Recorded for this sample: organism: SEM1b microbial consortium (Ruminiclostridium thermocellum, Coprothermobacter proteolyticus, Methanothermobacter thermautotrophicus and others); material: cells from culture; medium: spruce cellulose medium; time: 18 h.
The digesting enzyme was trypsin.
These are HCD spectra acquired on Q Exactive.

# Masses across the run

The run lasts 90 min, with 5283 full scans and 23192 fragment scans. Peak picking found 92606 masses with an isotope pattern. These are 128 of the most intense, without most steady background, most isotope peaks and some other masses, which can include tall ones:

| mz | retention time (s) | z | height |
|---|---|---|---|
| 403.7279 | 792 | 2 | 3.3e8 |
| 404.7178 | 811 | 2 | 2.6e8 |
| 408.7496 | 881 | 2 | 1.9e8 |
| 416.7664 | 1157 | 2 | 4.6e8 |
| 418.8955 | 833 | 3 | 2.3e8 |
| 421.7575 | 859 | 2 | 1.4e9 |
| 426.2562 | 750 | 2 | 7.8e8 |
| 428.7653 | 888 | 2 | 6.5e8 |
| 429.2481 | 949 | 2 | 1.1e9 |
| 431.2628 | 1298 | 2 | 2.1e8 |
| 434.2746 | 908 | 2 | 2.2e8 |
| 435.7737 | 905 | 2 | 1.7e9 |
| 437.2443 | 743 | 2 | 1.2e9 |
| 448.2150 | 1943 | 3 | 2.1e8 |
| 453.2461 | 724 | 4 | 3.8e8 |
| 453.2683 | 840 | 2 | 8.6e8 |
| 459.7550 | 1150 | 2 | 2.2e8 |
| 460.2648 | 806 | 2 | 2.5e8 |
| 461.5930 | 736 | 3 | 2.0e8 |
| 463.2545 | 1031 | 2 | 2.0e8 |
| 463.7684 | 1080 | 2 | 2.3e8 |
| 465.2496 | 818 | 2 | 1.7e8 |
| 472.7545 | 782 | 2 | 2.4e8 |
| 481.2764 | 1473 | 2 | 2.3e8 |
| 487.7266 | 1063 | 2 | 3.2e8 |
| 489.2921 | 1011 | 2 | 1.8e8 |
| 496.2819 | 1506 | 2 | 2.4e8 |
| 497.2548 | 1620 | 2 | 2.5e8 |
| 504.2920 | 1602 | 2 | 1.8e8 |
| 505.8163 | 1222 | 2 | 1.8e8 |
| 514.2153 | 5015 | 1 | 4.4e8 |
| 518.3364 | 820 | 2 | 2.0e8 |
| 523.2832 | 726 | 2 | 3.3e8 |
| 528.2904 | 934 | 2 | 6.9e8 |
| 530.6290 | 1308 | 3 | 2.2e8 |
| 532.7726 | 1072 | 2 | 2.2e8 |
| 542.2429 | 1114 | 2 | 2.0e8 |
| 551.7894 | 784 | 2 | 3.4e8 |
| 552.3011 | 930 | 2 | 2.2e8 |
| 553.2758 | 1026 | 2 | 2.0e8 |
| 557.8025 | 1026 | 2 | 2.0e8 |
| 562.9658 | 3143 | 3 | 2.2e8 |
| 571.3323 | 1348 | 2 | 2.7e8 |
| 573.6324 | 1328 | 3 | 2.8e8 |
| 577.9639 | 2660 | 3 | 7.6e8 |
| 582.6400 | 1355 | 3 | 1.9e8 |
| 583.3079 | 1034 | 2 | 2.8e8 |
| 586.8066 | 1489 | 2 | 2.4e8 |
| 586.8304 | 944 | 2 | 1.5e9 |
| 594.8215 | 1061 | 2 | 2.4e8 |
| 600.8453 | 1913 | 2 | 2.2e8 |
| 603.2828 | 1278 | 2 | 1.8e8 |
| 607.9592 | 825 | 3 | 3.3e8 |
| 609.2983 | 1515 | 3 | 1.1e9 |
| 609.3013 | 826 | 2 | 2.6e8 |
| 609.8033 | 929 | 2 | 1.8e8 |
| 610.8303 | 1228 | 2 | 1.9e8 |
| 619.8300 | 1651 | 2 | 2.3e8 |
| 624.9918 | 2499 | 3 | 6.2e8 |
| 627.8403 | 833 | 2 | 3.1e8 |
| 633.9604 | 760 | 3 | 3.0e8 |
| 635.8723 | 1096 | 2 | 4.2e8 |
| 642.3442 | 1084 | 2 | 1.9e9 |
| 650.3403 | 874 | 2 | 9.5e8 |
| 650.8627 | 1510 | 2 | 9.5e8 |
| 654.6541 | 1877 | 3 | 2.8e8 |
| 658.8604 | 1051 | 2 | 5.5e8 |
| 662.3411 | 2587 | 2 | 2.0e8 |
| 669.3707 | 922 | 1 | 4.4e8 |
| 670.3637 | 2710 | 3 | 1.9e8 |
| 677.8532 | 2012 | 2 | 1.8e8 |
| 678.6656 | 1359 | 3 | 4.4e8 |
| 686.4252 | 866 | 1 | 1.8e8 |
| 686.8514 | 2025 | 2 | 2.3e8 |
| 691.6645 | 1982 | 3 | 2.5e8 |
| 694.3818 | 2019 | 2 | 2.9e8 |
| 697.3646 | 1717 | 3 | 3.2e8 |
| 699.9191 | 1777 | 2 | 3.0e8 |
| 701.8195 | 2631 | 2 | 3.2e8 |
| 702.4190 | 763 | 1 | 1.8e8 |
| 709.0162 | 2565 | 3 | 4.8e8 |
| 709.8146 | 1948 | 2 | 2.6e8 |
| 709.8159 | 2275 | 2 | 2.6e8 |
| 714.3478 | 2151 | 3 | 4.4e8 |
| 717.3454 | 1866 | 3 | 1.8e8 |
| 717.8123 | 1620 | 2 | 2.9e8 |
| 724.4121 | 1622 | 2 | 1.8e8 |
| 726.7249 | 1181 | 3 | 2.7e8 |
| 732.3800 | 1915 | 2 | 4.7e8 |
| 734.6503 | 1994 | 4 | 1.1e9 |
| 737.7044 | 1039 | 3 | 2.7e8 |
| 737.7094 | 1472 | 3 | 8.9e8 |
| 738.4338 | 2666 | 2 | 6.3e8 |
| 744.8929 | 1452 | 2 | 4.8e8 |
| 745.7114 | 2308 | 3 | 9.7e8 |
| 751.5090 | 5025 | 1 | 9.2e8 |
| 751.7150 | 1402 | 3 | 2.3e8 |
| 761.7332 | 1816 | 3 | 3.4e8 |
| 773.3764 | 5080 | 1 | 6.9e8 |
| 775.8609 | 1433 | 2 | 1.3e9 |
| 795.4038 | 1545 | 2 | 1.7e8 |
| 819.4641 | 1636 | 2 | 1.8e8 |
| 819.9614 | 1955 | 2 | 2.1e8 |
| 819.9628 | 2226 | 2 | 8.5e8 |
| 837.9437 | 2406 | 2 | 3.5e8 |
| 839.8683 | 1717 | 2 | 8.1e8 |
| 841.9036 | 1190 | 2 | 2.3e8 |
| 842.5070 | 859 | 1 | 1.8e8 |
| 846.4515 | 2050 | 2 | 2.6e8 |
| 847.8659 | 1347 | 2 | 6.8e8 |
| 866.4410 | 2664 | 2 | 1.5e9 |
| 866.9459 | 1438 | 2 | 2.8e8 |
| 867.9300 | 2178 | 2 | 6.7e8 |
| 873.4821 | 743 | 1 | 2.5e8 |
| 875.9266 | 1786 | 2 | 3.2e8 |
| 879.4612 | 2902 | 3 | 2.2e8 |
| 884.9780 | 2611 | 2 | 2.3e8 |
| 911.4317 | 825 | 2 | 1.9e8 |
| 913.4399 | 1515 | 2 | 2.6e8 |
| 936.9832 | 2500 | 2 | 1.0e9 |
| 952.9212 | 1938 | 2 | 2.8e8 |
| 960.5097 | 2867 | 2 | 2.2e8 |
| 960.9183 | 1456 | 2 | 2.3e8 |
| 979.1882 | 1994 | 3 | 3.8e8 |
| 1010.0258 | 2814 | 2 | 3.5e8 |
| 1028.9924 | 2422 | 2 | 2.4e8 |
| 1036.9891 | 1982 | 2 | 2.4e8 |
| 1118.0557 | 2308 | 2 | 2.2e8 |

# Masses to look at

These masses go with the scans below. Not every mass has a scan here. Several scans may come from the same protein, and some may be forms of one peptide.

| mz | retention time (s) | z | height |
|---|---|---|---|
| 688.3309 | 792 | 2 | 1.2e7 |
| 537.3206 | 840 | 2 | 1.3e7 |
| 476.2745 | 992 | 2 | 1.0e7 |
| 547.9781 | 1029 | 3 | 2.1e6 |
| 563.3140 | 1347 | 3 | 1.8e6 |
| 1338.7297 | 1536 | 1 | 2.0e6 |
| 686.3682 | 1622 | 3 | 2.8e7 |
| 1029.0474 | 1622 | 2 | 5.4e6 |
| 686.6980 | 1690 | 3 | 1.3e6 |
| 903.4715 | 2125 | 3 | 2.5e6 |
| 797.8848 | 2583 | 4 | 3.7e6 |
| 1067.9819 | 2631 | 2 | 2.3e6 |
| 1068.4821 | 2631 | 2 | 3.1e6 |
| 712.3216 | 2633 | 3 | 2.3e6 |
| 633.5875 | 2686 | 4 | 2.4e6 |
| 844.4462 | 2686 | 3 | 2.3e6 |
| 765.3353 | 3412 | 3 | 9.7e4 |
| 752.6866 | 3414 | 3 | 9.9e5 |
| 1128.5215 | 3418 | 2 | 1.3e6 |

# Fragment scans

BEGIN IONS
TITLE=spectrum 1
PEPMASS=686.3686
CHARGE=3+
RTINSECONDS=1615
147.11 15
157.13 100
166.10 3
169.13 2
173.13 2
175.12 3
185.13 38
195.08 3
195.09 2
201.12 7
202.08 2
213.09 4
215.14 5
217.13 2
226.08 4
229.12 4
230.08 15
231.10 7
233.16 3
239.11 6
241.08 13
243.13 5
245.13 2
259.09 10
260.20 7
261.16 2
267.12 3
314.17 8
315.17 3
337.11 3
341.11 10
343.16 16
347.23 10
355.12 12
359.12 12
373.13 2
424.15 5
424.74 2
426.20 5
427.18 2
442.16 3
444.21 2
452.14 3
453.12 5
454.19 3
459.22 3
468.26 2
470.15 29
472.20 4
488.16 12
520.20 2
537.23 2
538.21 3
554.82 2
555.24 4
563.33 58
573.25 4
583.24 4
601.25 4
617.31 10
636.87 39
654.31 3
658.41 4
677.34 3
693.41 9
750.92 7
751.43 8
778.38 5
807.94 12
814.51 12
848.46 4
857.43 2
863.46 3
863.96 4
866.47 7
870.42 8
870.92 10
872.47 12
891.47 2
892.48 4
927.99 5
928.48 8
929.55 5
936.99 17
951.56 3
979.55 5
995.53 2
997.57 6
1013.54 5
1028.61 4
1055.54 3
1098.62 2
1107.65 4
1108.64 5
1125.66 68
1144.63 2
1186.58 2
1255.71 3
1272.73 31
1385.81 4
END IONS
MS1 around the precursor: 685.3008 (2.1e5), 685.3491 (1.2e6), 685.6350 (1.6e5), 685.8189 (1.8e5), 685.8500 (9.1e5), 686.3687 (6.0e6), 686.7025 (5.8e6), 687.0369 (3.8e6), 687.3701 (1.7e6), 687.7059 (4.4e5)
Top candidate: AIEENDIFPVDRPTISIK, probability 0.99
Protein: Trigger factor (tig, A3DJ09, Acetivibrio thermocellus)
Fragment ions:
157.13 a2
1125.66 y10
563.33 y10 2+
636.87 y11 2+
185.13 b2
1272.73 y11
936.99 y16 2+
343.16 int NDI
230.08 int ND
147.11 y1
241.08 int EE-H2O
488.16 int EEND
807.94 y14 2+
814.51 y7
355.12 int EEN-H2O
872.47 y15 2+
359.12 int END
341.11 int END-H2O
259.09 int EE
347.23 y3
693.41 y12 2+
314.17 b3
928.48 y16-NH3 2+
751.43 y13 2+ M+1
260.20 y2
201.12 int IS
231.10 int EE-CO
750.92 y13 2+
1108.64 y10-NH3
929.55 y8
927.99 y16-H2O 2+
215.14 int TI
243.13 int IE
863.96 y15-NH3 2+
1385.81 y12
1028.61 y9
658.41 y6
229.12 int DI
1107.65 y10-H2O
472.20 int ENDI
233.16 int IF-CO
863.46 y15-H2O 2+
459.22 int FPVD
245.13 int FP
373.13 int EEN
217.13 int FP-CO
202.08 int ND-CO
468.26 int PVDR
261.16 int IF
173.13 int IS-CO
554.82 y10-NH3 2+

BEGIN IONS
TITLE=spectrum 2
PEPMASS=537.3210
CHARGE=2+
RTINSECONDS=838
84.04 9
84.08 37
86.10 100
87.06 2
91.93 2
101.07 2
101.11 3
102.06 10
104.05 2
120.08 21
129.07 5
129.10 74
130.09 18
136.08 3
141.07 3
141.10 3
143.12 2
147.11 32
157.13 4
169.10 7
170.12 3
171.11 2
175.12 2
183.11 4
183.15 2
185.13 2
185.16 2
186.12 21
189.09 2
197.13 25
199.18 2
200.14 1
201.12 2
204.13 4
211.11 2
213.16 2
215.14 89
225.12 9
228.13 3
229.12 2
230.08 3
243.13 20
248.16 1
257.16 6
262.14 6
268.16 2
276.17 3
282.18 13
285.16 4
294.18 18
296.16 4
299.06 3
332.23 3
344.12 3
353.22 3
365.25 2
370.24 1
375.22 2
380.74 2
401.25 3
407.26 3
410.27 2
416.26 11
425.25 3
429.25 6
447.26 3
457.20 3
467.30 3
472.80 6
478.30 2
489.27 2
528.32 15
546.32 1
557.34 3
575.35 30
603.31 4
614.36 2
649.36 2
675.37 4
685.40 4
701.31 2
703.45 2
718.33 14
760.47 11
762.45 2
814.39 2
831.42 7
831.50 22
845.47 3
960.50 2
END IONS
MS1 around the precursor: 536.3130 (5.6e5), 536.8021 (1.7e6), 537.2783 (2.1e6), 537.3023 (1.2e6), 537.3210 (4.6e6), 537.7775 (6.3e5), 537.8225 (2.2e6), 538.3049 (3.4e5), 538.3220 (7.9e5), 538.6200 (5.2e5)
Top candidate: ELAGKPALFK, probability 0.99
Protein: Trigger factor (tig, A3DJ09, Acetivibrio thermocellus)
Fragment ions:
86.10 immonium L/I
215.14 a2
129.10 y1-H2O
84.08 immonium K-NH3
147.11 y1
575.35 y5
831.50 y8
186.12 int GK
120.08 immonium F
243.13 b2
130.09 y1-NH3
294.18 y2
528.32 p-H2O 2+
282.18 int PAL
760.47 y7
416.26 y8 2+
102.06 a1
225.12 b2-H2O
84.04 immonium E-H2O
169.10 int PA
429.25 int PALF
257.16 int AGK
472.80 y9 2+
129.07 int AG
157.13 int LA-CO
296.16 b3-H2O
407.26 y3
101.11 immonium K
276.17 y2-H2O
141.10 int PA-CO
101.07 int AG-CO
703.45 y6
649.36 b7-H2O
380.74 y7 2+
185.13 int LA
478.30 y4
762.45 b8-H2O
410.27 int KPAL
370.24 int LAGK

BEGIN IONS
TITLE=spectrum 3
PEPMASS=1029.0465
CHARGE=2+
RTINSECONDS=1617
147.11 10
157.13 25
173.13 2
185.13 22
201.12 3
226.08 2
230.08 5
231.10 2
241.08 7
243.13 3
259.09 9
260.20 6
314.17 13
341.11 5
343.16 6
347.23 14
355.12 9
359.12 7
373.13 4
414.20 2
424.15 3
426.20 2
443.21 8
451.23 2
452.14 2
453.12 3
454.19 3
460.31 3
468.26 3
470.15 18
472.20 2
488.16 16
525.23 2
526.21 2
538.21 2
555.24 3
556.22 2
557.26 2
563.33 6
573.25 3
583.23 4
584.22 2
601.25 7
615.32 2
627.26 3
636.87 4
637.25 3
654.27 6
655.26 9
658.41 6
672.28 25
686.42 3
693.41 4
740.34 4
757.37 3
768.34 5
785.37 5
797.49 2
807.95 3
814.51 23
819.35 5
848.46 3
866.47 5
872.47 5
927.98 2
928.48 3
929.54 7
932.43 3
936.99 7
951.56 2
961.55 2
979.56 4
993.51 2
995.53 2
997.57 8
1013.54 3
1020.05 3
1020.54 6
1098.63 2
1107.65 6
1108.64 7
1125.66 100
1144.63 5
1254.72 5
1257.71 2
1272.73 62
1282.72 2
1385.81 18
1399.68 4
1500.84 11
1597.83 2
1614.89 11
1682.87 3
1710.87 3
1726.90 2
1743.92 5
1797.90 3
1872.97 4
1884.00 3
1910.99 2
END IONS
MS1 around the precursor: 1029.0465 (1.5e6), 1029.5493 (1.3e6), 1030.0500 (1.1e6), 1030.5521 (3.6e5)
Same neutral mass as scan 1, in a different charge state and at about the same time. Shared peaks include that scan's y10 2+, y11, y11 2+, y12, y12 2+, y14 2+, y15 2+ and y16 2+.
Top candidate: AIEENDIFPVDRPTISIK, probability 0.99
Protein: Trigger factor (tig, A3DJ09, Acetivibrio thermocellus)
Fragment ions:
1125.66 y10
1272.73 y11
672.28 b6
157.13 a2
814.51 y7
185.13 b2
1385.81 y12
488.16 int EEND
347.23 y3
314.17 b3
1500.84 y13
1614.89 y14
147.11 y1
259.09 int EE
655.26 b6-NH3
355.12 int EEN-H2O
443.21 b4
1108.64 y10-NH3
929.54 y8
936.99 y16 2+
359.12 int END
241.08 int EE-H2O
1107.65 y10-H2O
260.20 y2
1020.54 p-NH3 2+
658.41 y6
654.27 b6-H2O
343.16 int NDI
563.33 y10 2+
1743.92 y15
872.47 y15 2+
785.37 b7
230.08 int ND
768.34 b7-NH3
1254.72 y11-H2O
341.11 int END-H2O
1399.68 b12
373.13 int EEN
1872.97 y16
693.41 y12 2+
636.87 y11 2+
1682.87 a15
1797.90 b16
807.95 y14 2+
243.13 int IE
468.26 int PVDR
1020.05 p-H2O 2+
460.31 y4
757.37 a7
932.43 b8
1710.87 b15
928.48 y16-H2O 2+ M+1
201.12 int IS
231.10 int EE-CO
1910.99 b17
472.20 int ENDI
557.26 b5
1726.90 y15-NH3
927.98 y16-H2O 2+
173.13 int IS-CO
797.49 y7-NH3

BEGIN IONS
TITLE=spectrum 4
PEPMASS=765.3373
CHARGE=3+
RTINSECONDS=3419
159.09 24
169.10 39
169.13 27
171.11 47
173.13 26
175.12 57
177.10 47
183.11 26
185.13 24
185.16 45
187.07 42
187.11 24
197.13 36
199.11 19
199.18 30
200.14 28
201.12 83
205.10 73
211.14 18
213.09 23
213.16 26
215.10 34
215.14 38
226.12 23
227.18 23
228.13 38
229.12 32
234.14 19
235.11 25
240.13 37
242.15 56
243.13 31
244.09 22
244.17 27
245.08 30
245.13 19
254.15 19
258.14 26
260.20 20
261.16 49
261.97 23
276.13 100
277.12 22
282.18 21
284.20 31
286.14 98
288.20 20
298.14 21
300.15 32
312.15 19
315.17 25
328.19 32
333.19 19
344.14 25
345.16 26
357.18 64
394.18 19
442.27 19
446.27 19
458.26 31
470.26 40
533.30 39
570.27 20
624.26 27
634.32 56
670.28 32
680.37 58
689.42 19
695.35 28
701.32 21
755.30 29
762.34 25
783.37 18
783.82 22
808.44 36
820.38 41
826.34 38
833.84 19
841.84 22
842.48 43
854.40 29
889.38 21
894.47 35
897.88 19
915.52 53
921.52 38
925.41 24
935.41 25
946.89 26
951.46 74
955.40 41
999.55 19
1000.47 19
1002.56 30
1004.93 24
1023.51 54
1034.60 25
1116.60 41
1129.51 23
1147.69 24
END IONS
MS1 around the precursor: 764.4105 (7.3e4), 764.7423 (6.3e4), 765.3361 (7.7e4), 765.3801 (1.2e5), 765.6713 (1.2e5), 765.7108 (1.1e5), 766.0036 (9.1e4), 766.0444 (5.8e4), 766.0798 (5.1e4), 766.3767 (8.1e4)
Top candidate: GDIVDIDFEGFIDGEPFEGGK and a potassium ion in place of a proton (+37.956 Da), position not fixed by the fragments, probability 0.40
Protein: Trigger factor (tig, A3DJ09, Acetivibrio thermocellus), if the peptide is right
Fragment ions:
286.14 b3
634.32 y6
261.16 y3
955.40 y17 2+
820.38 y8
946.89 y17-NH3 2+
258.14 a3
935.41 y9
187.11 y2-NH3
1004.93 y18 2+
783.82 y14 2+
889.38 y16-NH3 2+
897.88 y16 2+

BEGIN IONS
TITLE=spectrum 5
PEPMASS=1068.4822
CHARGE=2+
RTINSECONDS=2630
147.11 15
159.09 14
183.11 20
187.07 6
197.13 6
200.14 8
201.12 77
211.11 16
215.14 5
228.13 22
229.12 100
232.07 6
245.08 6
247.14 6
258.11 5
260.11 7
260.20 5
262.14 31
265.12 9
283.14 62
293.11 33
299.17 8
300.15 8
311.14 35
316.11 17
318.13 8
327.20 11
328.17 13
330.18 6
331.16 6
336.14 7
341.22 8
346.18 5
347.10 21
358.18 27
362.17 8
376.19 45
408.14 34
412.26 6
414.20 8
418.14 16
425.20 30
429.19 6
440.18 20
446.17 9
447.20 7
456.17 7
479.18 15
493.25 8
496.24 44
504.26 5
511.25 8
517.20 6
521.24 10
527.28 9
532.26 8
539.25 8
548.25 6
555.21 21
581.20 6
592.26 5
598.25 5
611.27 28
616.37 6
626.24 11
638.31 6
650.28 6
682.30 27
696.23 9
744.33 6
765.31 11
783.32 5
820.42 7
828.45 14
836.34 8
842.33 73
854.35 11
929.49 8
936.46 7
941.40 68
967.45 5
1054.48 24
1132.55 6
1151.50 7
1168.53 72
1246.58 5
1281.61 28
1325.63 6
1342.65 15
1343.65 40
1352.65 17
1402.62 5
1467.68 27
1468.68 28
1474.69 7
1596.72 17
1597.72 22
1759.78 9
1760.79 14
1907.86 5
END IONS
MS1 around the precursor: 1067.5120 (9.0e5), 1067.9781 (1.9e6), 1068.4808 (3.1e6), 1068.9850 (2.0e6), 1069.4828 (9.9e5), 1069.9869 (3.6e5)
Top candidate: EVFYEDAINIVC[Carbamidomethyl]ADAYDK as its M+1 isotope, probability 0.99
Protein: Trigger factor (tig, A3DJ09, Acetivibrio thermocellus)
Fragment ions:
229.12 b2
201.12 a2
842.33 y7
1168.53 y10
941.40 y8
283.14 int FY-CO
376.19 b3
496.24 y4
311.14 int FY
408.14 int YED
293.11 int YE
262.14 y2
425.20 y3
1281.61 y11
611.27 y5
1468.68 y13 M+1
358.18 b3-H2O
682.30 y6
1467.68 y13
1054.48 y9
1597.72 y14 M+1
228.13 int IN
555.21 int FYED
347.10 int C[Carbamidomethyl]AD
440.18 int FYE
1352.65 y12
316.11 int EDA
1596.72 y14
211.11 b2-H2O
418.14 int C[Carbamidomethyl]ADA
479.18 int YEDA
147.11 y1
1760.79 y15 M+1
854.35 b7
765.31 b6-H2O
327.20 int NIV
521.24 b4-H2O
1759.78 y15
446.17 int VC[Carbamidomethyl]AD
265.12 int YE-CO
300.15 int DAI
414.20 int DAIN
539.25 b4
511.25 a4
200.14 int IN-CO
836.34 b7-H2O
299.17 int AIN
341.22 int INI
1151.50 y10-NH3
260.11 int VC[Carbamidomethyl]
187.07 int DA
650.28 b5-H2O
232.07 int C[Carbamidomethyl]A
429.19 int EDAI
245.08 int ED
412.26 int AINI
247.14 int VF
783.32 b6
967.45 b8
258.11 int ADA

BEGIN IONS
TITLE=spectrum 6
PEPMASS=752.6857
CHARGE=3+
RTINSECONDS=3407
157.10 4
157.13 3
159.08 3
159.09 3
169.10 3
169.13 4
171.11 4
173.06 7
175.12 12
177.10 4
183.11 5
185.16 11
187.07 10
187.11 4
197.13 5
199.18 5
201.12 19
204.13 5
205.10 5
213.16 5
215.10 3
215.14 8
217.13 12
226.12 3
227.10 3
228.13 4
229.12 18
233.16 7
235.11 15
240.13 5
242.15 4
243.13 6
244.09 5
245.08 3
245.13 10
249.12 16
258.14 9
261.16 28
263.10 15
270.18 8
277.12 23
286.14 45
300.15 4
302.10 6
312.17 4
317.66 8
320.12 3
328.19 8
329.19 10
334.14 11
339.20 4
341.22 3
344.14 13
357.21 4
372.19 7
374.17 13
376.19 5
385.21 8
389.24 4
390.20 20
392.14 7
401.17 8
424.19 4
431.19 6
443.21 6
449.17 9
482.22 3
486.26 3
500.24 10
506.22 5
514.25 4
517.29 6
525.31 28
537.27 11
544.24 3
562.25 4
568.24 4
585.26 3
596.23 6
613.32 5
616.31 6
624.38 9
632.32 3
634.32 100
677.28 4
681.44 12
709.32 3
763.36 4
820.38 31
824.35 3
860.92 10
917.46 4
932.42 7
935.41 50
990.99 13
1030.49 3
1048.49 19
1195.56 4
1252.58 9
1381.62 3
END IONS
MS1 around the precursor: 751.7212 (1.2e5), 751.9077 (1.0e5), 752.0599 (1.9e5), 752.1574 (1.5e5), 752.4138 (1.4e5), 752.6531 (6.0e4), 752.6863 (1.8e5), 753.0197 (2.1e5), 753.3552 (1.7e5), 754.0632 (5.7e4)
Top candidate: GDIVDIDFEGFIDGEPFEGGK, probability 0.99
Protein: Trigger factor (tig, A3DJ09, Acetivibrio thermocellus)
Fragment ions:
634.32 y6
935.41 y9
286.14 b3
820.38 y8
261.16 y3
277.12 int FE
390.20 y4
201.12 int DI-CO
1048.49 y10
229.12 int DI
249.12 int FE-CO
235.11 int DF-CO
263.10 int DF
374.17 int EPF
344.14 int DID
217.13 int PF-CO
185.16 int IV-CO
537.27 y5
334.14 int FEG
500.24 b5
187.07 int EG
245.13 int PF
1252.58 y12
449.17 int DFEG
258.14 a3
317.66 y6 2+
385.21 b4
328.19 int DIV
392.14 int DFE
173.06 b2
372.19 y4-H2O
616.31 y6-H2O
431.19 int GEPF
443.21 int DIVD
302.10 int DGE
613.32 b6
204.13 y2
213.16 int IV
376.19 int IDF
244.09 int EGG
205.10 int GF
357.21 a4
177.10 int GF-CO
763.36 y7
1195.56 y11
187.11 y2-NH3
215.10 int VD
227.10 int EP
482.22 b5-H2O
1381.62 y13
159.08 int EG-CO
1030.49 y10-H2O

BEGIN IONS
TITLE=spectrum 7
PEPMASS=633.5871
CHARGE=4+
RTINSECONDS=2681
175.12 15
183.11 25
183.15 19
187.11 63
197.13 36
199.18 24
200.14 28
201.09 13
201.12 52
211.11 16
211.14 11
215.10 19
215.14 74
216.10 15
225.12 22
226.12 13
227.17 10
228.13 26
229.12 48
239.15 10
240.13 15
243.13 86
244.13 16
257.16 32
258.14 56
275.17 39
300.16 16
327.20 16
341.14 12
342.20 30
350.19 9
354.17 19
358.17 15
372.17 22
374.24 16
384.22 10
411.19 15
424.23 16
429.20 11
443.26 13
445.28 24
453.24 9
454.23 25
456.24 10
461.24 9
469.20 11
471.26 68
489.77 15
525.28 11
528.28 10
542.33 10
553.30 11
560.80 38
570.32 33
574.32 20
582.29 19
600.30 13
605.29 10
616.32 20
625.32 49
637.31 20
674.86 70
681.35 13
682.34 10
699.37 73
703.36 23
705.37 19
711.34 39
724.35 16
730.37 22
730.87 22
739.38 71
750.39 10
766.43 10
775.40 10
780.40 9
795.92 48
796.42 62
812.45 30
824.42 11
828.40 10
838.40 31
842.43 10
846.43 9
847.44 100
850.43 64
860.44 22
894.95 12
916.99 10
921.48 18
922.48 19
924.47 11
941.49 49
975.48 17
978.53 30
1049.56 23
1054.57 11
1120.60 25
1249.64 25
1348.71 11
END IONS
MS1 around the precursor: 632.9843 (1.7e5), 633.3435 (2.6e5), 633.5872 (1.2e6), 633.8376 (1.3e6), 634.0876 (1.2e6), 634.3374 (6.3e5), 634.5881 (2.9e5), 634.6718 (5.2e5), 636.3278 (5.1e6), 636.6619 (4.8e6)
Top candidate: DKNIVELEIEVEAAKFEEAVQK, probability 0.99
Protein: Trigger factor (tig, A3DJ09, Acetivibrio thermocellus)
Fragment ions:
243.13 int EL
215.14 int EL-CO
699.37 b6
739.38 y13 2+
674.86 y12 2+
471.26 b4
850.43 y7
796.42 y14 2+ M+1
258.14 y2-NH3
201.12 int VE-CO
625.32 y11 2+
941.49 b8
229.12 int VE
795.92 y14 2+
275.17 y2
560.80 y10 2+
570.32 b5
257.16 y2-H2O
342.20 int IVE
812.45 b7
978.53 y8
200.14 int AK
228.13 int NI
1249.64 y11
454.23 b4-NH3
1120.60 y10
445.28 y4
1049.56 y9
703.36 y6
860.44 y15 2+
730.87 y13-H2O 2+ M+1
372.17 int ELE
225.12 int EL-H2O
730.37 y13-H2O 2+
616.32 y11-H2O 2+
574.32 y5
354.17 int ELE-H2O
300.16 int VEA
244.13 b2
374.24 y3
211.11 int VE-H2O
327.20 int NIV
358.17 b3
489.77 y8 2+
681.35 b6-H2O
443.26 a4
226.12 b2-H2O
201.09 int EA
341.14 b3-NH3
525.28 y9 2+
1348.71 y12
924.47 b8-NH3
1054.57 b9
429.20 int EVEA
553.30 b5-NH3
542.33 a5
682.34 b6-NH3
916.99 y16 2+
456.24 int NIVE
453.24 b4-H2O
350.19 b6 2+

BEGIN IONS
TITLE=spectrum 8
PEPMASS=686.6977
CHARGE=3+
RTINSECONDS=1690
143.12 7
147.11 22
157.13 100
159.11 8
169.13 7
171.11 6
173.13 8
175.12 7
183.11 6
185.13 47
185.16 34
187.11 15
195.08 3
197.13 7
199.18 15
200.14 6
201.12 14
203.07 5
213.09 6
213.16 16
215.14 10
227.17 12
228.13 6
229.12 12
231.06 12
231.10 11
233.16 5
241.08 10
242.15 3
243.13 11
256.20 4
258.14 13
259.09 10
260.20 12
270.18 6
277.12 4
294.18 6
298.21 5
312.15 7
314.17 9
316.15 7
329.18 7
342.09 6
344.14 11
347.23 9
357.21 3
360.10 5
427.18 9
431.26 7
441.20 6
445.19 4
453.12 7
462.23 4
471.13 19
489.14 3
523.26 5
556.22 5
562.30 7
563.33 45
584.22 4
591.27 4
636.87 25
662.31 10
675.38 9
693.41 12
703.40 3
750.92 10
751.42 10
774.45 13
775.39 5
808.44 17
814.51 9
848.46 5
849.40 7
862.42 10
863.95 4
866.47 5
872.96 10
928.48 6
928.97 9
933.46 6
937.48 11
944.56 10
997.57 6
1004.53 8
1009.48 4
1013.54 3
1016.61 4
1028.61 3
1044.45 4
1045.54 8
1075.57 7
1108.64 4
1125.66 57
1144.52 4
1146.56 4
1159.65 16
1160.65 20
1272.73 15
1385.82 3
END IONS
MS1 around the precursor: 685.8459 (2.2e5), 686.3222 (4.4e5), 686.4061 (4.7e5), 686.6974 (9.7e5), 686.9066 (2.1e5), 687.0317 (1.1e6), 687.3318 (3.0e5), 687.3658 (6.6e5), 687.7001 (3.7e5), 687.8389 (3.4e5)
Relative to scan 1, the neutral mass is about 0.99 Da heavier. The peaks in common include scan 1's y9, y10, y10 2+, y11, y11 2+, y12, y12 2+ and y13 2+. Moved by the same mass, divided by the ion's charge: scan 1's y14 2+ to 808.44, y15 2+ to 872.96, y16 2+ to 937.48.
Top candidate: AIEEN[Deamidated]DIFPVDRPTISIK, probability 0.98
Protein: Trigger factor (tig, A3DJ09, Acetivibrio thermocellus)
Fragment ions:
157.13 a2
1125.66 y10
185.13 b2
563.33 y10 2+
636.87 y11 2+
147.11 y1
808.44 y14 2+
1272.73 y11
201.12 int IS
260.20 y2
229.12 int DI
231.06 int N[Deamidated]D
693.41 y12 2+
937.48 y16 2+
243.13 int IE
231.10 int EE-CO
344.14 int N[Deamidated]DI
751.42 y13 2+ M+1
259.09 int EE
241.08 int EE-H2O
215.14 int TI
872.96 y15 2+
750.92 y13 2+
314.17 b3
347.23 y3
814.51 y7
928.97 y16-H2O 2+ M+1
173.13 int IS-CO
169.13 int PV-CO
197.13 int PV
312.15 int PVD
342.09 int EN[Deamidated]D-H2O
928.48 y16-H2O 2+
183.11 int IS-H2O
360.10 int EN[Deamidated]D
203.07 int N[Deamidated]D-CO
1108.64 y10-NH3
863.95 y15-H2O 2+
1385.82 y12
1028.61 y9
489.14 int EEN[Deamidated]D

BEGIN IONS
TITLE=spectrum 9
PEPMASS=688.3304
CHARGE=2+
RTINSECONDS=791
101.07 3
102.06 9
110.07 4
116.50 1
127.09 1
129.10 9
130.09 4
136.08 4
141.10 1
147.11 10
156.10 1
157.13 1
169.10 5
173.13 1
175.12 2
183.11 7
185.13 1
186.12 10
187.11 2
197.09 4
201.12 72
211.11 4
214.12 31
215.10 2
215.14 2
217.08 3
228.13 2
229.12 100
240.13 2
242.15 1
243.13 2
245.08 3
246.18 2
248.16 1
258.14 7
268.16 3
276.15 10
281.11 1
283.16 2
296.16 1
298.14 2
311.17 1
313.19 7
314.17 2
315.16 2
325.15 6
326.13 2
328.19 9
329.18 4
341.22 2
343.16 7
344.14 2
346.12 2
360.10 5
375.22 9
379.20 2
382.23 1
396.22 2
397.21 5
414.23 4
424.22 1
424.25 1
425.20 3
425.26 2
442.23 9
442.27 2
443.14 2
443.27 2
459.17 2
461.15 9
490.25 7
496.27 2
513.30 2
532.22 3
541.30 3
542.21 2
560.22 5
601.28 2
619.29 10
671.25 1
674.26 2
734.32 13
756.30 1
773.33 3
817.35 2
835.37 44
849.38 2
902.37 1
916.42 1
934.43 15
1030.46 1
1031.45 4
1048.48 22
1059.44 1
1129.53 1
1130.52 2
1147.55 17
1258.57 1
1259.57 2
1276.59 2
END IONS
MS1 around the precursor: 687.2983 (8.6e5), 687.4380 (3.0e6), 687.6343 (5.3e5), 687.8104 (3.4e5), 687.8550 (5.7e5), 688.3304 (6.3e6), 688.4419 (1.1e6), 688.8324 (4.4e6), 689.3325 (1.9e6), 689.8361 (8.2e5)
Top candidate: VEVNVTDEDVEK, probability 0.99
Protein: Trigger factor (tig, A3DJ09, Acetivibrio thermocellus)
Fragment ions:
229.12 b2
201.12 a2
835.37 y7
214.12 int VN
1048.48 y9
1147.55 y10
934.43 y8
734.32 y6
186.12 int VN-CO
619.29 y5
276.15 y2
147.11 y1
129.10 y1-H2O
102.06 immonium E
461.15 int TDED
375.22 y3
442.23 b4
328.19 b3
490.25 y4
313.19 int VNV
258.14 y2-H2O
343.16 int EVN
325.15 int EVN-H2O
360.10 int DED
1031.45 y9-NH3
211.11 b2-H2O
130.09 y1-NH3
414.23 a4
217.08 int TD
425.20 b4-NH3
541.30 b5
245.08 int DE
459.17 int DEDV
344.14 int EDV
1276.59 y11
215.10 int DV
346.12 int TDE
187.11 int DV-CO
513.30 a5
601.28 y5-H2O
1259.57 y11-NH3
315.16 int NVT
817.35 y7-H2O
1130.52 y10-NH3
326.13 int EDV-H2O
916.42 y8-H2O
424.22 b4-H2O
1030.46 y9-H2O
1129.53 y10-H2O
1258.57 y11-H2O

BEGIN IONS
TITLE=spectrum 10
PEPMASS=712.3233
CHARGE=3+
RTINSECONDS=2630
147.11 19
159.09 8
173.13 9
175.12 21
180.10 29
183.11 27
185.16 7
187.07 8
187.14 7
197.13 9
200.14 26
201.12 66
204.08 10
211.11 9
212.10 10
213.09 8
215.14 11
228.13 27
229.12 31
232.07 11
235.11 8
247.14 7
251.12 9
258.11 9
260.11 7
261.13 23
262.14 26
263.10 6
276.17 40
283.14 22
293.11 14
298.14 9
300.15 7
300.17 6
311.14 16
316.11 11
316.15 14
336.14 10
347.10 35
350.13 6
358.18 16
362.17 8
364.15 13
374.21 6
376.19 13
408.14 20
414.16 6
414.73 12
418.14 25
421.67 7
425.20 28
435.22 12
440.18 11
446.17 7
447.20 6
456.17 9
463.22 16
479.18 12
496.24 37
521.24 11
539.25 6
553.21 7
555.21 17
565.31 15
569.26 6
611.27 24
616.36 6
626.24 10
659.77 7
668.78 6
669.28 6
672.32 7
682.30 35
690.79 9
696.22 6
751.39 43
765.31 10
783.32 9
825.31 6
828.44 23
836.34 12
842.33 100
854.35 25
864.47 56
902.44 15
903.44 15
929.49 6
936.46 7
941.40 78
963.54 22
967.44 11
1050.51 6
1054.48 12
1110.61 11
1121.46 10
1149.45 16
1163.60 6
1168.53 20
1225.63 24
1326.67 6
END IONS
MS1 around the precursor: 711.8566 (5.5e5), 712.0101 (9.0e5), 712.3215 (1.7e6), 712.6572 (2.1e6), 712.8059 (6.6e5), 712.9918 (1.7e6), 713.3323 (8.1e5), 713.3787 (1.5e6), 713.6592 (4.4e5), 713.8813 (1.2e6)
Top candidate: EVFYEDAINIVC[Carbamidomethyl]ADAYDK, probability 0.99
Protein: Trigger factor (tig, A3DJ09, Acetivibrio thermocellus)
Fragment ions:
842.33 y7
941.40 y8
201.12 a2
496.24 y4
682.30 y6
347.10 int C[Carbamidomethyl]AD
229.12 b2
425.20 y3
262.14 y2
418.14 int C[Carbamidomethyl]ADA
854.35 b7
611.27 y5
1168.53 y10
408.14 int YED
147.11 y1
555.21 int FYED
358.18 b3-H2O
376.19 b3
1054.48 y9
836.34 b7-H2O
479.18 int YEDA
967.44 b8
316.11 int EDA
440.18 int FYE
521.24 b4-H2O
765.31 b6-H2O
211.11 b2-H2O
783.32 b6
258.11 int ADA
421.67 y7 2+
446.17 int VC[Carbamidomethyl]AD
300.15 int DAI
825.31 y7-NH3
350.13 int DAY
539.25 b4

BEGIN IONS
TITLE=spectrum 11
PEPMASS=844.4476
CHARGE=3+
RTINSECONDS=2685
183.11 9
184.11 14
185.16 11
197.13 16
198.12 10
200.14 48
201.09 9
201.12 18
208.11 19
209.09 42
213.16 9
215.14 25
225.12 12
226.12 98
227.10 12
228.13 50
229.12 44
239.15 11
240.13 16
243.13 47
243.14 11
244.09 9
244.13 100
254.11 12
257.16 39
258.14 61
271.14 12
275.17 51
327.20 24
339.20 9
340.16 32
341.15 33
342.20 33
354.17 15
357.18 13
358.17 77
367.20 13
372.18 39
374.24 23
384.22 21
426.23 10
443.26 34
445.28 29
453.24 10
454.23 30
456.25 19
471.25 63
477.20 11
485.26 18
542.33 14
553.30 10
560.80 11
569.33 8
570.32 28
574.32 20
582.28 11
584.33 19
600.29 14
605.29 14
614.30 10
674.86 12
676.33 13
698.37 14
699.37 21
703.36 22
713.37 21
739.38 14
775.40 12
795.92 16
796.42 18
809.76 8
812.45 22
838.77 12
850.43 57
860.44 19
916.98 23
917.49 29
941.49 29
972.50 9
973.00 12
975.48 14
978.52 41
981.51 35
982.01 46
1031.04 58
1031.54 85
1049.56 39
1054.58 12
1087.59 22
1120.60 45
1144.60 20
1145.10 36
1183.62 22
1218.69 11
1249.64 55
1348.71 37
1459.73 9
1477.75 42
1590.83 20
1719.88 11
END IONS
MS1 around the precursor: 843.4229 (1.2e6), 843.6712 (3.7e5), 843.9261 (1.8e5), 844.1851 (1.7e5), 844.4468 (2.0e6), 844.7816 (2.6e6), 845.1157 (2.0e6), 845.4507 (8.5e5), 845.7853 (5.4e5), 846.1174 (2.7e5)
Same neutral mass as scan 7, at another charge and at about the same time. Shared peaks include that scan's y10 2+, y11, y12, y12 2+, y13 2+, y14 2+, y15 2+ and y16 2+.
Top candidate: DKNIVELEIEVEAAKFEEAVQK, probability 0.99
Protein: Trigger factor (tig, A3DJ09, Acetivibrio thermocellus)
Fragment ions:
244.13 b2
226.12 b2-H2O
1031.54 y9-H2O
358.17 b3
471.25 b4
258.14 y2-NH3
1031.04 y18 2+
850.43 y7
1249.64 y11
275.17 y2
228.13 int NI
200.14 int AK
243.13 int EL
982.01 y17 2+ M+1
1120.60 y10
229.12 int VE
1477.75 y13
978.52 y8
257.16 y2-H2O
1049.56 y9
372.18 int ELE
1348.71 y12
1145.10 y20 2+ M+1
981.51 y17 2+
443.26 a4
342.20 int IVE
341.15 b3-NH3
340.16 b3-H2O
454.23 b4-NH3
941.49 b8
917.49 y16 2+ M+1
445.28 y4
570.32 b5
215.14 int EL-CO
327.20 int NIV
916.98 y16 2+
374.24 y3
703.36 y6
1183.62 b10
1087.59 y19 2+
812.45 b7
699.37 b6
574.32 y5
1144.60 y20 2+
1590.83 y14
860.44 y15 2+
456.25 int NIVE
485.26 int ELEI
201.12 int VE-CO
796.42 y14 2+ M+1
795.92 y14 2+
354.17 int ELE-H2O
542.33 a5
739.38 y13 2+
225.12 int EL-H2O
973.00 y17-NH3 2+
674.86 y12 2+
227.10 b2-NH3
1054.58 b9
838.77 p-NH3 3+
185.16 int IV-CO
477.20 int FEEA
1719.88 y15
243.14 int KN
560.80 y10 2+
453.24 b4-H2O
553.30 b5-NH3
213.16 int IV
1459.73 y13-H2O
201.09 int EA
972.50 y17-H2O 2+

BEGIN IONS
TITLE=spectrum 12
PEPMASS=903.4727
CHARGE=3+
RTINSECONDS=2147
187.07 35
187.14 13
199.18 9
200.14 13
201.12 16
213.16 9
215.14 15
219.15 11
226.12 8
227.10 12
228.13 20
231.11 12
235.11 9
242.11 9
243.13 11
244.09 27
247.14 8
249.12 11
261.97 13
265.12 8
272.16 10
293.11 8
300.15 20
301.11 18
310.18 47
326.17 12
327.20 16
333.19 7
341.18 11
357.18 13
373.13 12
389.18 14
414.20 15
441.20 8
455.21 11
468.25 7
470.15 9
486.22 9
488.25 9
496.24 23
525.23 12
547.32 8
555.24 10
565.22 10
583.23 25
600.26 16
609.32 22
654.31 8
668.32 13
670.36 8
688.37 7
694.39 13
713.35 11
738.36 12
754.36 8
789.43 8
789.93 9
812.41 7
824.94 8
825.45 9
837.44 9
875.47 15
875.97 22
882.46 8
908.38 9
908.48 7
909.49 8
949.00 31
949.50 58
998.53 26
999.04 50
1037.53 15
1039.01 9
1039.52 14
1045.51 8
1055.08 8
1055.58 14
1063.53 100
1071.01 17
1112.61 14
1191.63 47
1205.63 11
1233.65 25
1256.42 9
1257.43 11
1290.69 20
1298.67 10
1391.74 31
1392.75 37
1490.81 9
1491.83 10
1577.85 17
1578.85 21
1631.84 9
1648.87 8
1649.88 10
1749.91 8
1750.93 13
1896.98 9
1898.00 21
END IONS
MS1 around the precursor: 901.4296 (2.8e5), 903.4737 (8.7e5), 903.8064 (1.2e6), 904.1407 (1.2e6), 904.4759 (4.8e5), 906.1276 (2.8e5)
Top candidate: IGEGENLVFTASVTVKPEVELGEYK, probability 0.98
Protein: Trigger factor (tig, A3DJ09, Acetivibrio thermocellus)
Fragment ions:
1063.53 y9
949.50 y17 2+ M+1
999.04 y18 2+ M+1
310.18 y2
1191.63 y10
1392.75 y12 M+1
949.00 y17 2+
1391.74 y12
244.09 int GEG
998.53 y18 2+
583.23 b6-NH3
496.24 y4
875.97 y16 2+ M+1
609.32 y5
1578.85 y14 M+1
1290.69 y11
300.15 b3
301.11 int GEN
1577.85 y14
327.20 int NLV
600.26 b6
414.20 int GENL
875.47 y16 2+
1055.58 y19 2+ M+1
357.18 b4
373.13 int GEGE
326.17 int PEV
738.36 y6
455.21 int PEVE
713.35 b7
1649.88 y15 M+1
272.16 a3
1491.83 y13 M+1
837.44 y7
1896.98 y17
789.93 y14 2+ M+1
486.22 b5
825.45 y15 2+ M+1
1490.81 y13
1648.87 y15
824.94 y15 2+
789.43 y14 2+
1055.08 y19 2+
812.41 b8

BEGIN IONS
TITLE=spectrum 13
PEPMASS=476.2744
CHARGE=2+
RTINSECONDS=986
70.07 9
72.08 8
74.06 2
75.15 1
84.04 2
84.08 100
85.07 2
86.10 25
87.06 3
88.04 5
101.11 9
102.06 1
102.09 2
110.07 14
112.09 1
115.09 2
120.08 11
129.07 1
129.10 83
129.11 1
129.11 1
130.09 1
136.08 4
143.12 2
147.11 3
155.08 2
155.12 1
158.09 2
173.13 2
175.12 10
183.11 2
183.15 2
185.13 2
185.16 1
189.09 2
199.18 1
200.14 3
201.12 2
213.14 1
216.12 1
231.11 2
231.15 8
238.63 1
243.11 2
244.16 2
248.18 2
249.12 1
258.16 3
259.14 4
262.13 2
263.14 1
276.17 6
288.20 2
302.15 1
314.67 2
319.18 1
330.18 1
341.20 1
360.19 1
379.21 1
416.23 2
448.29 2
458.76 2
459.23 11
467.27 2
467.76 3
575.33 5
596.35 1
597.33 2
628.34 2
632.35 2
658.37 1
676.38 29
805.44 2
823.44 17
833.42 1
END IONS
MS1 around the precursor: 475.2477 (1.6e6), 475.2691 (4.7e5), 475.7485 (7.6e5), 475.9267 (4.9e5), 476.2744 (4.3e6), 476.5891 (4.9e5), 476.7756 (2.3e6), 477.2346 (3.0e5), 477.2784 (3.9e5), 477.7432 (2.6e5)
Top candidate: KFTVPGFR, probability 0.99
Protein: Trigger factor (tig, A3DJ09, Acetivibrio thermocellus)
Fragment ions:
84.08 immonium K-NH3
676.38 y6
823.44 y7
459.23 y4-NH3
120.08 immonium F
175.12 y1
70.07 immonium P
101.11 a1
72.08 immonium V
276.17 b2
575.33 y5
259.14 b2-NH3
258.16 b2-H2O
467.76 p-NH3 2+
158.09 y1-NH3
74.06 immonium T
805.44 y7-H2O
467.27 p-H2O 2+
248.18 a2
112.09 immonium R-NH3
360.19 b3-NH3
302.15 int PGF
330.18 y6-NH3 2+
658.37 y6-H2O
379.21 y3
238.63 y4 2+
129.11 immonium R

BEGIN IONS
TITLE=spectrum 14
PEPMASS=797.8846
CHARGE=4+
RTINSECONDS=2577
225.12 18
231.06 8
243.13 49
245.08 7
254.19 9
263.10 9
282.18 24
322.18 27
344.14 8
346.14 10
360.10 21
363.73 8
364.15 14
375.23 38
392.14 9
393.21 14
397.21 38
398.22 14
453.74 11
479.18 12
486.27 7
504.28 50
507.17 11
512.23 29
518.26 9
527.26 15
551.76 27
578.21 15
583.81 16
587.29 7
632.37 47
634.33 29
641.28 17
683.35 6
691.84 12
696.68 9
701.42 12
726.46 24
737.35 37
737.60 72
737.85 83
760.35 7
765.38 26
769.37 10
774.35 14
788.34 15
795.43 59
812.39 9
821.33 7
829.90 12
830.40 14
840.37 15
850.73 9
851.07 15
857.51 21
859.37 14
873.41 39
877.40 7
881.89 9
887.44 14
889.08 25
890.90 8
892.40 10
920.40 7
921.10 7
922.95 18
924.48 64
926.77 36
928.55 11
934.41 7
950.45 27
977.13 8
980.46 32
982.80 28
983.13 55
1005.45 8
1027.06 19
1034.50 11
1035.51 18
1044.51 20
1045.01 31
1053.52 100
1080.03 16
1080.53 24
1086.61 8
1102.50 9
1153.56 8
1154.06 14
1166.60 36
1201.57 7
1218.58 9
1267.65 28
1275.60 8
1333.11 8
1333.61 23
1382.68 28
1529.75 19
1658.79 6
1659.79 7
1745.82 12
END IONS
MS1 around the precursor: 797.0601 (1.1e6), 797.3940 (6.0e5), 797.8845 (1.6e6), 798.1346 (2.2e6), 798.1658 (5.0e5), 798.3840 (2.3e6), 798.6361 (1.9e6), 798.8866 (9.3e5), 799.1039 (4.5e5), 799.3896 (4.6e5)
Top candidate: ELPAIDDEFAKDVSEFDTLEEYKESIR, probability 0.99
Protein: Trigger factor (tig, A3DJ09, Acetivibrio thermocellus)
Fragment ions:
1053.52 y8
737.85 y25 4+ M+2
737.60 y25 4+ M+1
924.48 y7
795.43 y6
983.13 y25 3+ M+1
504.28 y4
243.13 b2
632.37 y5
873.41 y14 2+
375.23 y3
397.21 int PAID
737.35 y25 4+
1166.60 y9
926.77 y23 3+
980.46 y16 2+
1045.01 y17 2+ M+1
634.33 y10 2+
512.23 int PAIDD
1267.65 y10
1382.68 y11
982.80 y25 3+
950.45 y24 3+
322.18 b3-H2O
765.38 y12 2+
889.08 y22 3+
1080.53 y18 2+ M+1
282.18 int LPA
1333.61 y22 2+ M+1
360.10 int DDE
1044.51 y17 2+
1529.75 y12
225.12 b2-H2O
922.95 y15 2+
1035.51 y8-H2O
641.28 int PAIDDE
1080.03 y18 2+
583.81 y9 2+
851.07 y21 3+ M+1
527.26 y8 2+
364.15 int SEF
830.40 y13 2+ M+1
1154.06 y19 2+ M+1
393.21 b4-H2O
398.22 y6 2+
691.84 y11 2+
1745.82 y14
479.18 int SEFD
829.90 y13 2+
507.17 int DDEF
453.74 y7-H2O 2+
769.37 y19 3+
346.14 int SEF-H2O
696.68 y17 3+
263.10 int FD
812.39 y20 3+
518.26 y8-H2O 2+
392.14 int DEF
850.73 y21 3+
231.06 int DD
1333.11 y22 2+
1153.56 y19 2+
1275.60 y21 2+
344.14 int IDD
486.27 y4-H2O
1659.79 y13 M+1
245.08 int DE
1658.79 y13

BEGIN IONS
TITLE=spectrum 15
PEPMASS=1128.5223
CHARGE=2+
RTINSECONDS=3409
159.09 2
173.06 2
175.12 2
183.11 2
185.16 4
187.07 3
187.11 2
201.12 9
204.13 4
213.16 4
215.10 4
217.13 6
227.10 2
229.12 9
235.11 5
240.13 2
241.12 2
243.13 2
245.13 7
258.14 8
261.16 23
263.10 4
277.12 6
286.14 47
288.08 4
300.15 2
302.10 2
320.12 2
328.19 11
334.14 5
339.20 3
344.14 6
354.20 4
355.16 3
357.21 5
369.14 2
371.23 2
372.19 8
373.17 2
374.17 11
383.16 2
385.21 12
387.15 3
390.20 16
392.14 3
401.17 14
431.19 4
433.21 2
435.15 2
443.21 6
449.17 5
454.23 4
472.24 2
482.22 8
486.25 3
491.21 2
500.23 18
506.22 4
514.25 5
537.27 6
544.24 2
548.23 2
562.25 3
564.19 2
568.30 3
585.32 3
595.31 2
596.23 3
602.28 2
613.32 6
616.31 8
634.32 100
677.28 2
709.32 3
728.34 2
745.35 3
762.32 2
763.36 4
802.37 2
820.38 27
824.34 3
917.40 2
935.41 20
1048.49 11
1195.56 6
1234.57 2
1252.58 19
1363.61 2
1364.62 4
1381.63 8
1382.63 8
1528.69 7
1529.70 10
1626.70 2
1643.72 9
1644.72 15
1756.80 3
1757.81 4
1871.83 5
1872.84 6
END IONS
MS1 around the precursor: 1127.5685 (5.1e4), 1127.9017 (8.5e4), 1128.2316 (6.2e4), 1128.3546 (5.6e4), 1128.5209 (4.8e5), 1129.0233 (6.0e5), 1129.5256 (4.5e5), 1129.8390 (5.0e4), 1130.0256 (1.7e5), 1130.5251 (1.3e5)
Same neutral mass as scan 6, in a different charge state and at about the same time. The peaks in common include scan 6's y6, y7, y8, y9, y10, y11, y12 and y13.
Top candidate: GDIVDIDFEGFIDGEPFEGGK, probability 0.99
Protein: Trigger factor (tig, A3DJ09, Acetivibrio thermocellus)
Fragment ions:
634.32 y6
286.14 b3
820.38 y8
261.16 y3
935.41 y9
1252.58 y12
500.23 b5
390.20 y4
1644.72 y15 M+1
385.21 b4
328.19 int DIV
374.17 int EPF
1048.49 y10
1529.70 y14 M+1
229.12 int DI
1643.72 y15
201.12 int DI-CO
616.31 y6-H2O
1382.63 y13 M+1
258.14 a3
372.19 y4-H2O
1381.63 y13
482.22 b5-H2O
1528.69 y14
245.13 int PF
1872.84 y17 M+1
443.21 int DIVD
344.14 int DID
613.32 b6
537.27 y5
217.13 int PF-CO
277.12 int FE
1195.56 y11
357.21 a4
334.14 int FEG
235.11 int DF-CO
1871.83 y17
449.17 int DFEG
431.19 int GEPF
763.36 y7
215.10 int VD
1757.81 y16 M+1
204.13 y2
213.16 int IV
263.10 int DF
185.16 int IV-CO
1364.62 y13-H2O M+1
585.32 a6
745.35 y7-H2O
1756.80 y16
392.14 int DFE
187.07 int EG
173.06 b2
1363.61 y13-H2O
302.10 int DGE
373.17 y4-NH3
433.21 int GFID
472.24 a5
491.21 int DIDF
227.10 int EP
917.40 y9-H2O
802.37 y8-H2O
1626.70 y15-NH3
595.31 b6-H2O
187.11 y2-NH3
1234.57 y12-H2O
728.34 b7

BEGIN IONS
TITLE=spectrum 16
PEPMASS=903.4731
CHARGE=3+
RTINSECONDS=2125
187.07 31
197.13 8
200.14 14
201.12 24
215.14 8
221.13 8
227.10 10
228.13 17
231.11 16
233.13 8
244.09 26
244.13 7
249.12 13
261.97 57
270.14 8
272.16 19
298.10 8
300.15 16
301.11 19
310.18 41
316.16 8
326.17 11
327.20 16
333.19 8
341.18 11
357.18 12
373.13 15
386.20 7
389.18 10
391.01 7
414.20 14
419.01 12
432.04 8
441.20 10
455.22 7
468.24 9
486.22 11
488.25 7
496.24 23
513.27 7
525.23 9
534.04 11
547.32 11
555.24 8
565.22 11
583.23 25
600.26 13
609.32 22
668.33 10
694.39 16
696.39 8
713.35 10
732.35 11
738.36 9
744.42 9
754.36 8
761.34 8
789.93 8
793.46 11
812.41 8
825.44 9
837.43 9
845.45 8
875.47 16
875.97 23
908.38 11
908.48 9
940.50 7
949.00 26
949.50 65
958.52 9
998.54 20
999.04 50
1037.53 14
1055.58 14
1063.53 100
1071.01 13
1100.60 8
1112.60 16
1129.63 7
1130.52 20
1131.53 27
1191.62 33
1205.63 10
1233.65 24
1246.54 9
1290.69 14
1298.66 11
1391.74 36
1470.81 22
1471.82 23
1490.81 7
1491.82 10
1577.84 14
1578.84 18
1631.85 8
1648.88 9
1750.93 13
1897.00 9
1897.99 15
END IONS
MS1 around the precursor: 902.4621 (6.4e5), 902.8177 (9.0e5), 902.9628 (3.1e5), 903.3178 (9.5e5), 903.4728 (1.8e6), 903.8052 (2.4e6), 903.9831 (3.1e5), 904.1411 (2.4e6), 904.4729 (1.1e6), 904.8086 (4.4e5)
Same precursor as scan 12 and at about the same time. Shared peaks include scan 12's y12, y13, y14, y15, y16 2+, y17, y17 2+ and y18 2+.
Top candidate: IGEGENLVFTASVTVKPEVELGEYK, probability 0.99
Protein: Trigger factor (tig, A3DJ09, Acetivibrio thermocellus)
Fragment ions:
1063.53 y9
310.18 y2
1391.74 y12
1191.62 y10
949.00 y17 2+
244.09 int GEG
583.23 b6-NH3
875.97 y16 2+ M+1
496.24 y4
609.32 y5
998.54 y18 2+
272.16 a3
301.11 int GEN
1578.84 y14 M+1
300.15 b3
327.20 int NLV
875.47 y16 2+
1897.99 y17 M+1
373.13 int GEGE
1290.69 y11
414.20 int GENL
1577.84 y14
600.26 b6
357.18 b4
326.17 int PEV
486.22 b5
713.35 b7
1491.82 y13 M+1
738.36 y6
1897.00 y17
837.43 y7
1648.88 y15
1631.85 y15-NH3
812.41 b8
940.50 y17-NH3 2+
1490.81 y13

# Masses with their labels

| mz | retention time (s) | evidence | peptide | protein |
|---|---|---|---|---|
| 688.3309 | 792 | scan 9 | VEVNVTDEDVEK | tig |
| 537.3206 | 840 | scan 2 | ELAGKPALFK | tig |
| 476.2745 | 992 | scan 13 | KFTVPGFR | tig |
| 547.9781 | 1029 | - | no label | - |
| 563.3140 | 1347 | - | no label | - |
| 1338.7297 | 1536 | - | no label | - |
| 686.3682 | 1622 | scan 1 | AIEENDIFPVDRPTISIK | tig |
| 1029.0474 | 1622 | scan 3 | AIEENDIFPVDRPTISIK | tig |
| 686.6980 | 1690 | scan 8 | AIEEN[Deamidated]DIFPVDRPTISIK | tig |
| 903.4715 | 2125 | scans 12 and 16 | IGEGENLVFTASVTVKPEVELGEYK | tig |
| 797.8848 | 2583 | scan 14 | ELPAIDDEFAKDVSEFDTLEEYKESIR | tig |
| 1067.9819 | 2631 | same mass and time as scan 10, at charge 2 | EVFYEDAINIVC[Carbamidomethyl]ADAYDK | tig |
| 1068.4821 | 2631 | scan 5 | EVFYEDAINIVC[Carbamidomethyl]ADAYDK as its M+1 isotope | tig |
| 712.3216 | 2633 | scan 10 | EVFYEDAINIVC[Carbamidomethyl]ADAYDK | tig |
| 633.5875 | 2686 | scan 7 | DKNIVELEIEVEAAKFEEAVQK | tig |
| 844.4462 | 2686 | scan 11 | DKNIVELEIEVEAAKFEEAVQK | tig |
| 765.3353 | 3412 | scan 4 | GDIVDIDFEGFIDGEPFEGGK, carrying a potassium ion in place of a proton (+37.956 Da) at an undetermined site (only a guess) | tig, if the peptide is right |
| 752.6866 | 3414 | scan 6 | GDIVDIDFEGFIDGEPFEGGK | tig |
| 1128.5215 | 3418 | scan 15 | GDIVDIDFEGFIDGEPFEGGK | tig |

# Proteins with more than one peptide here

- Scans 1, 2, 3, 5, 6, 7, 8, 9, 10, 11, 12, 13, 14, 15 and 16: 9 peptides of Trigger factor (tig, A3DJ09, Acetivibrio thermocellus). These scans cover residues 9-30, 38-45, 61-96, 98-122, 129-140, 163-183, 227-236 and 246-272 of its 428 residues. Scan 4 may belong here too.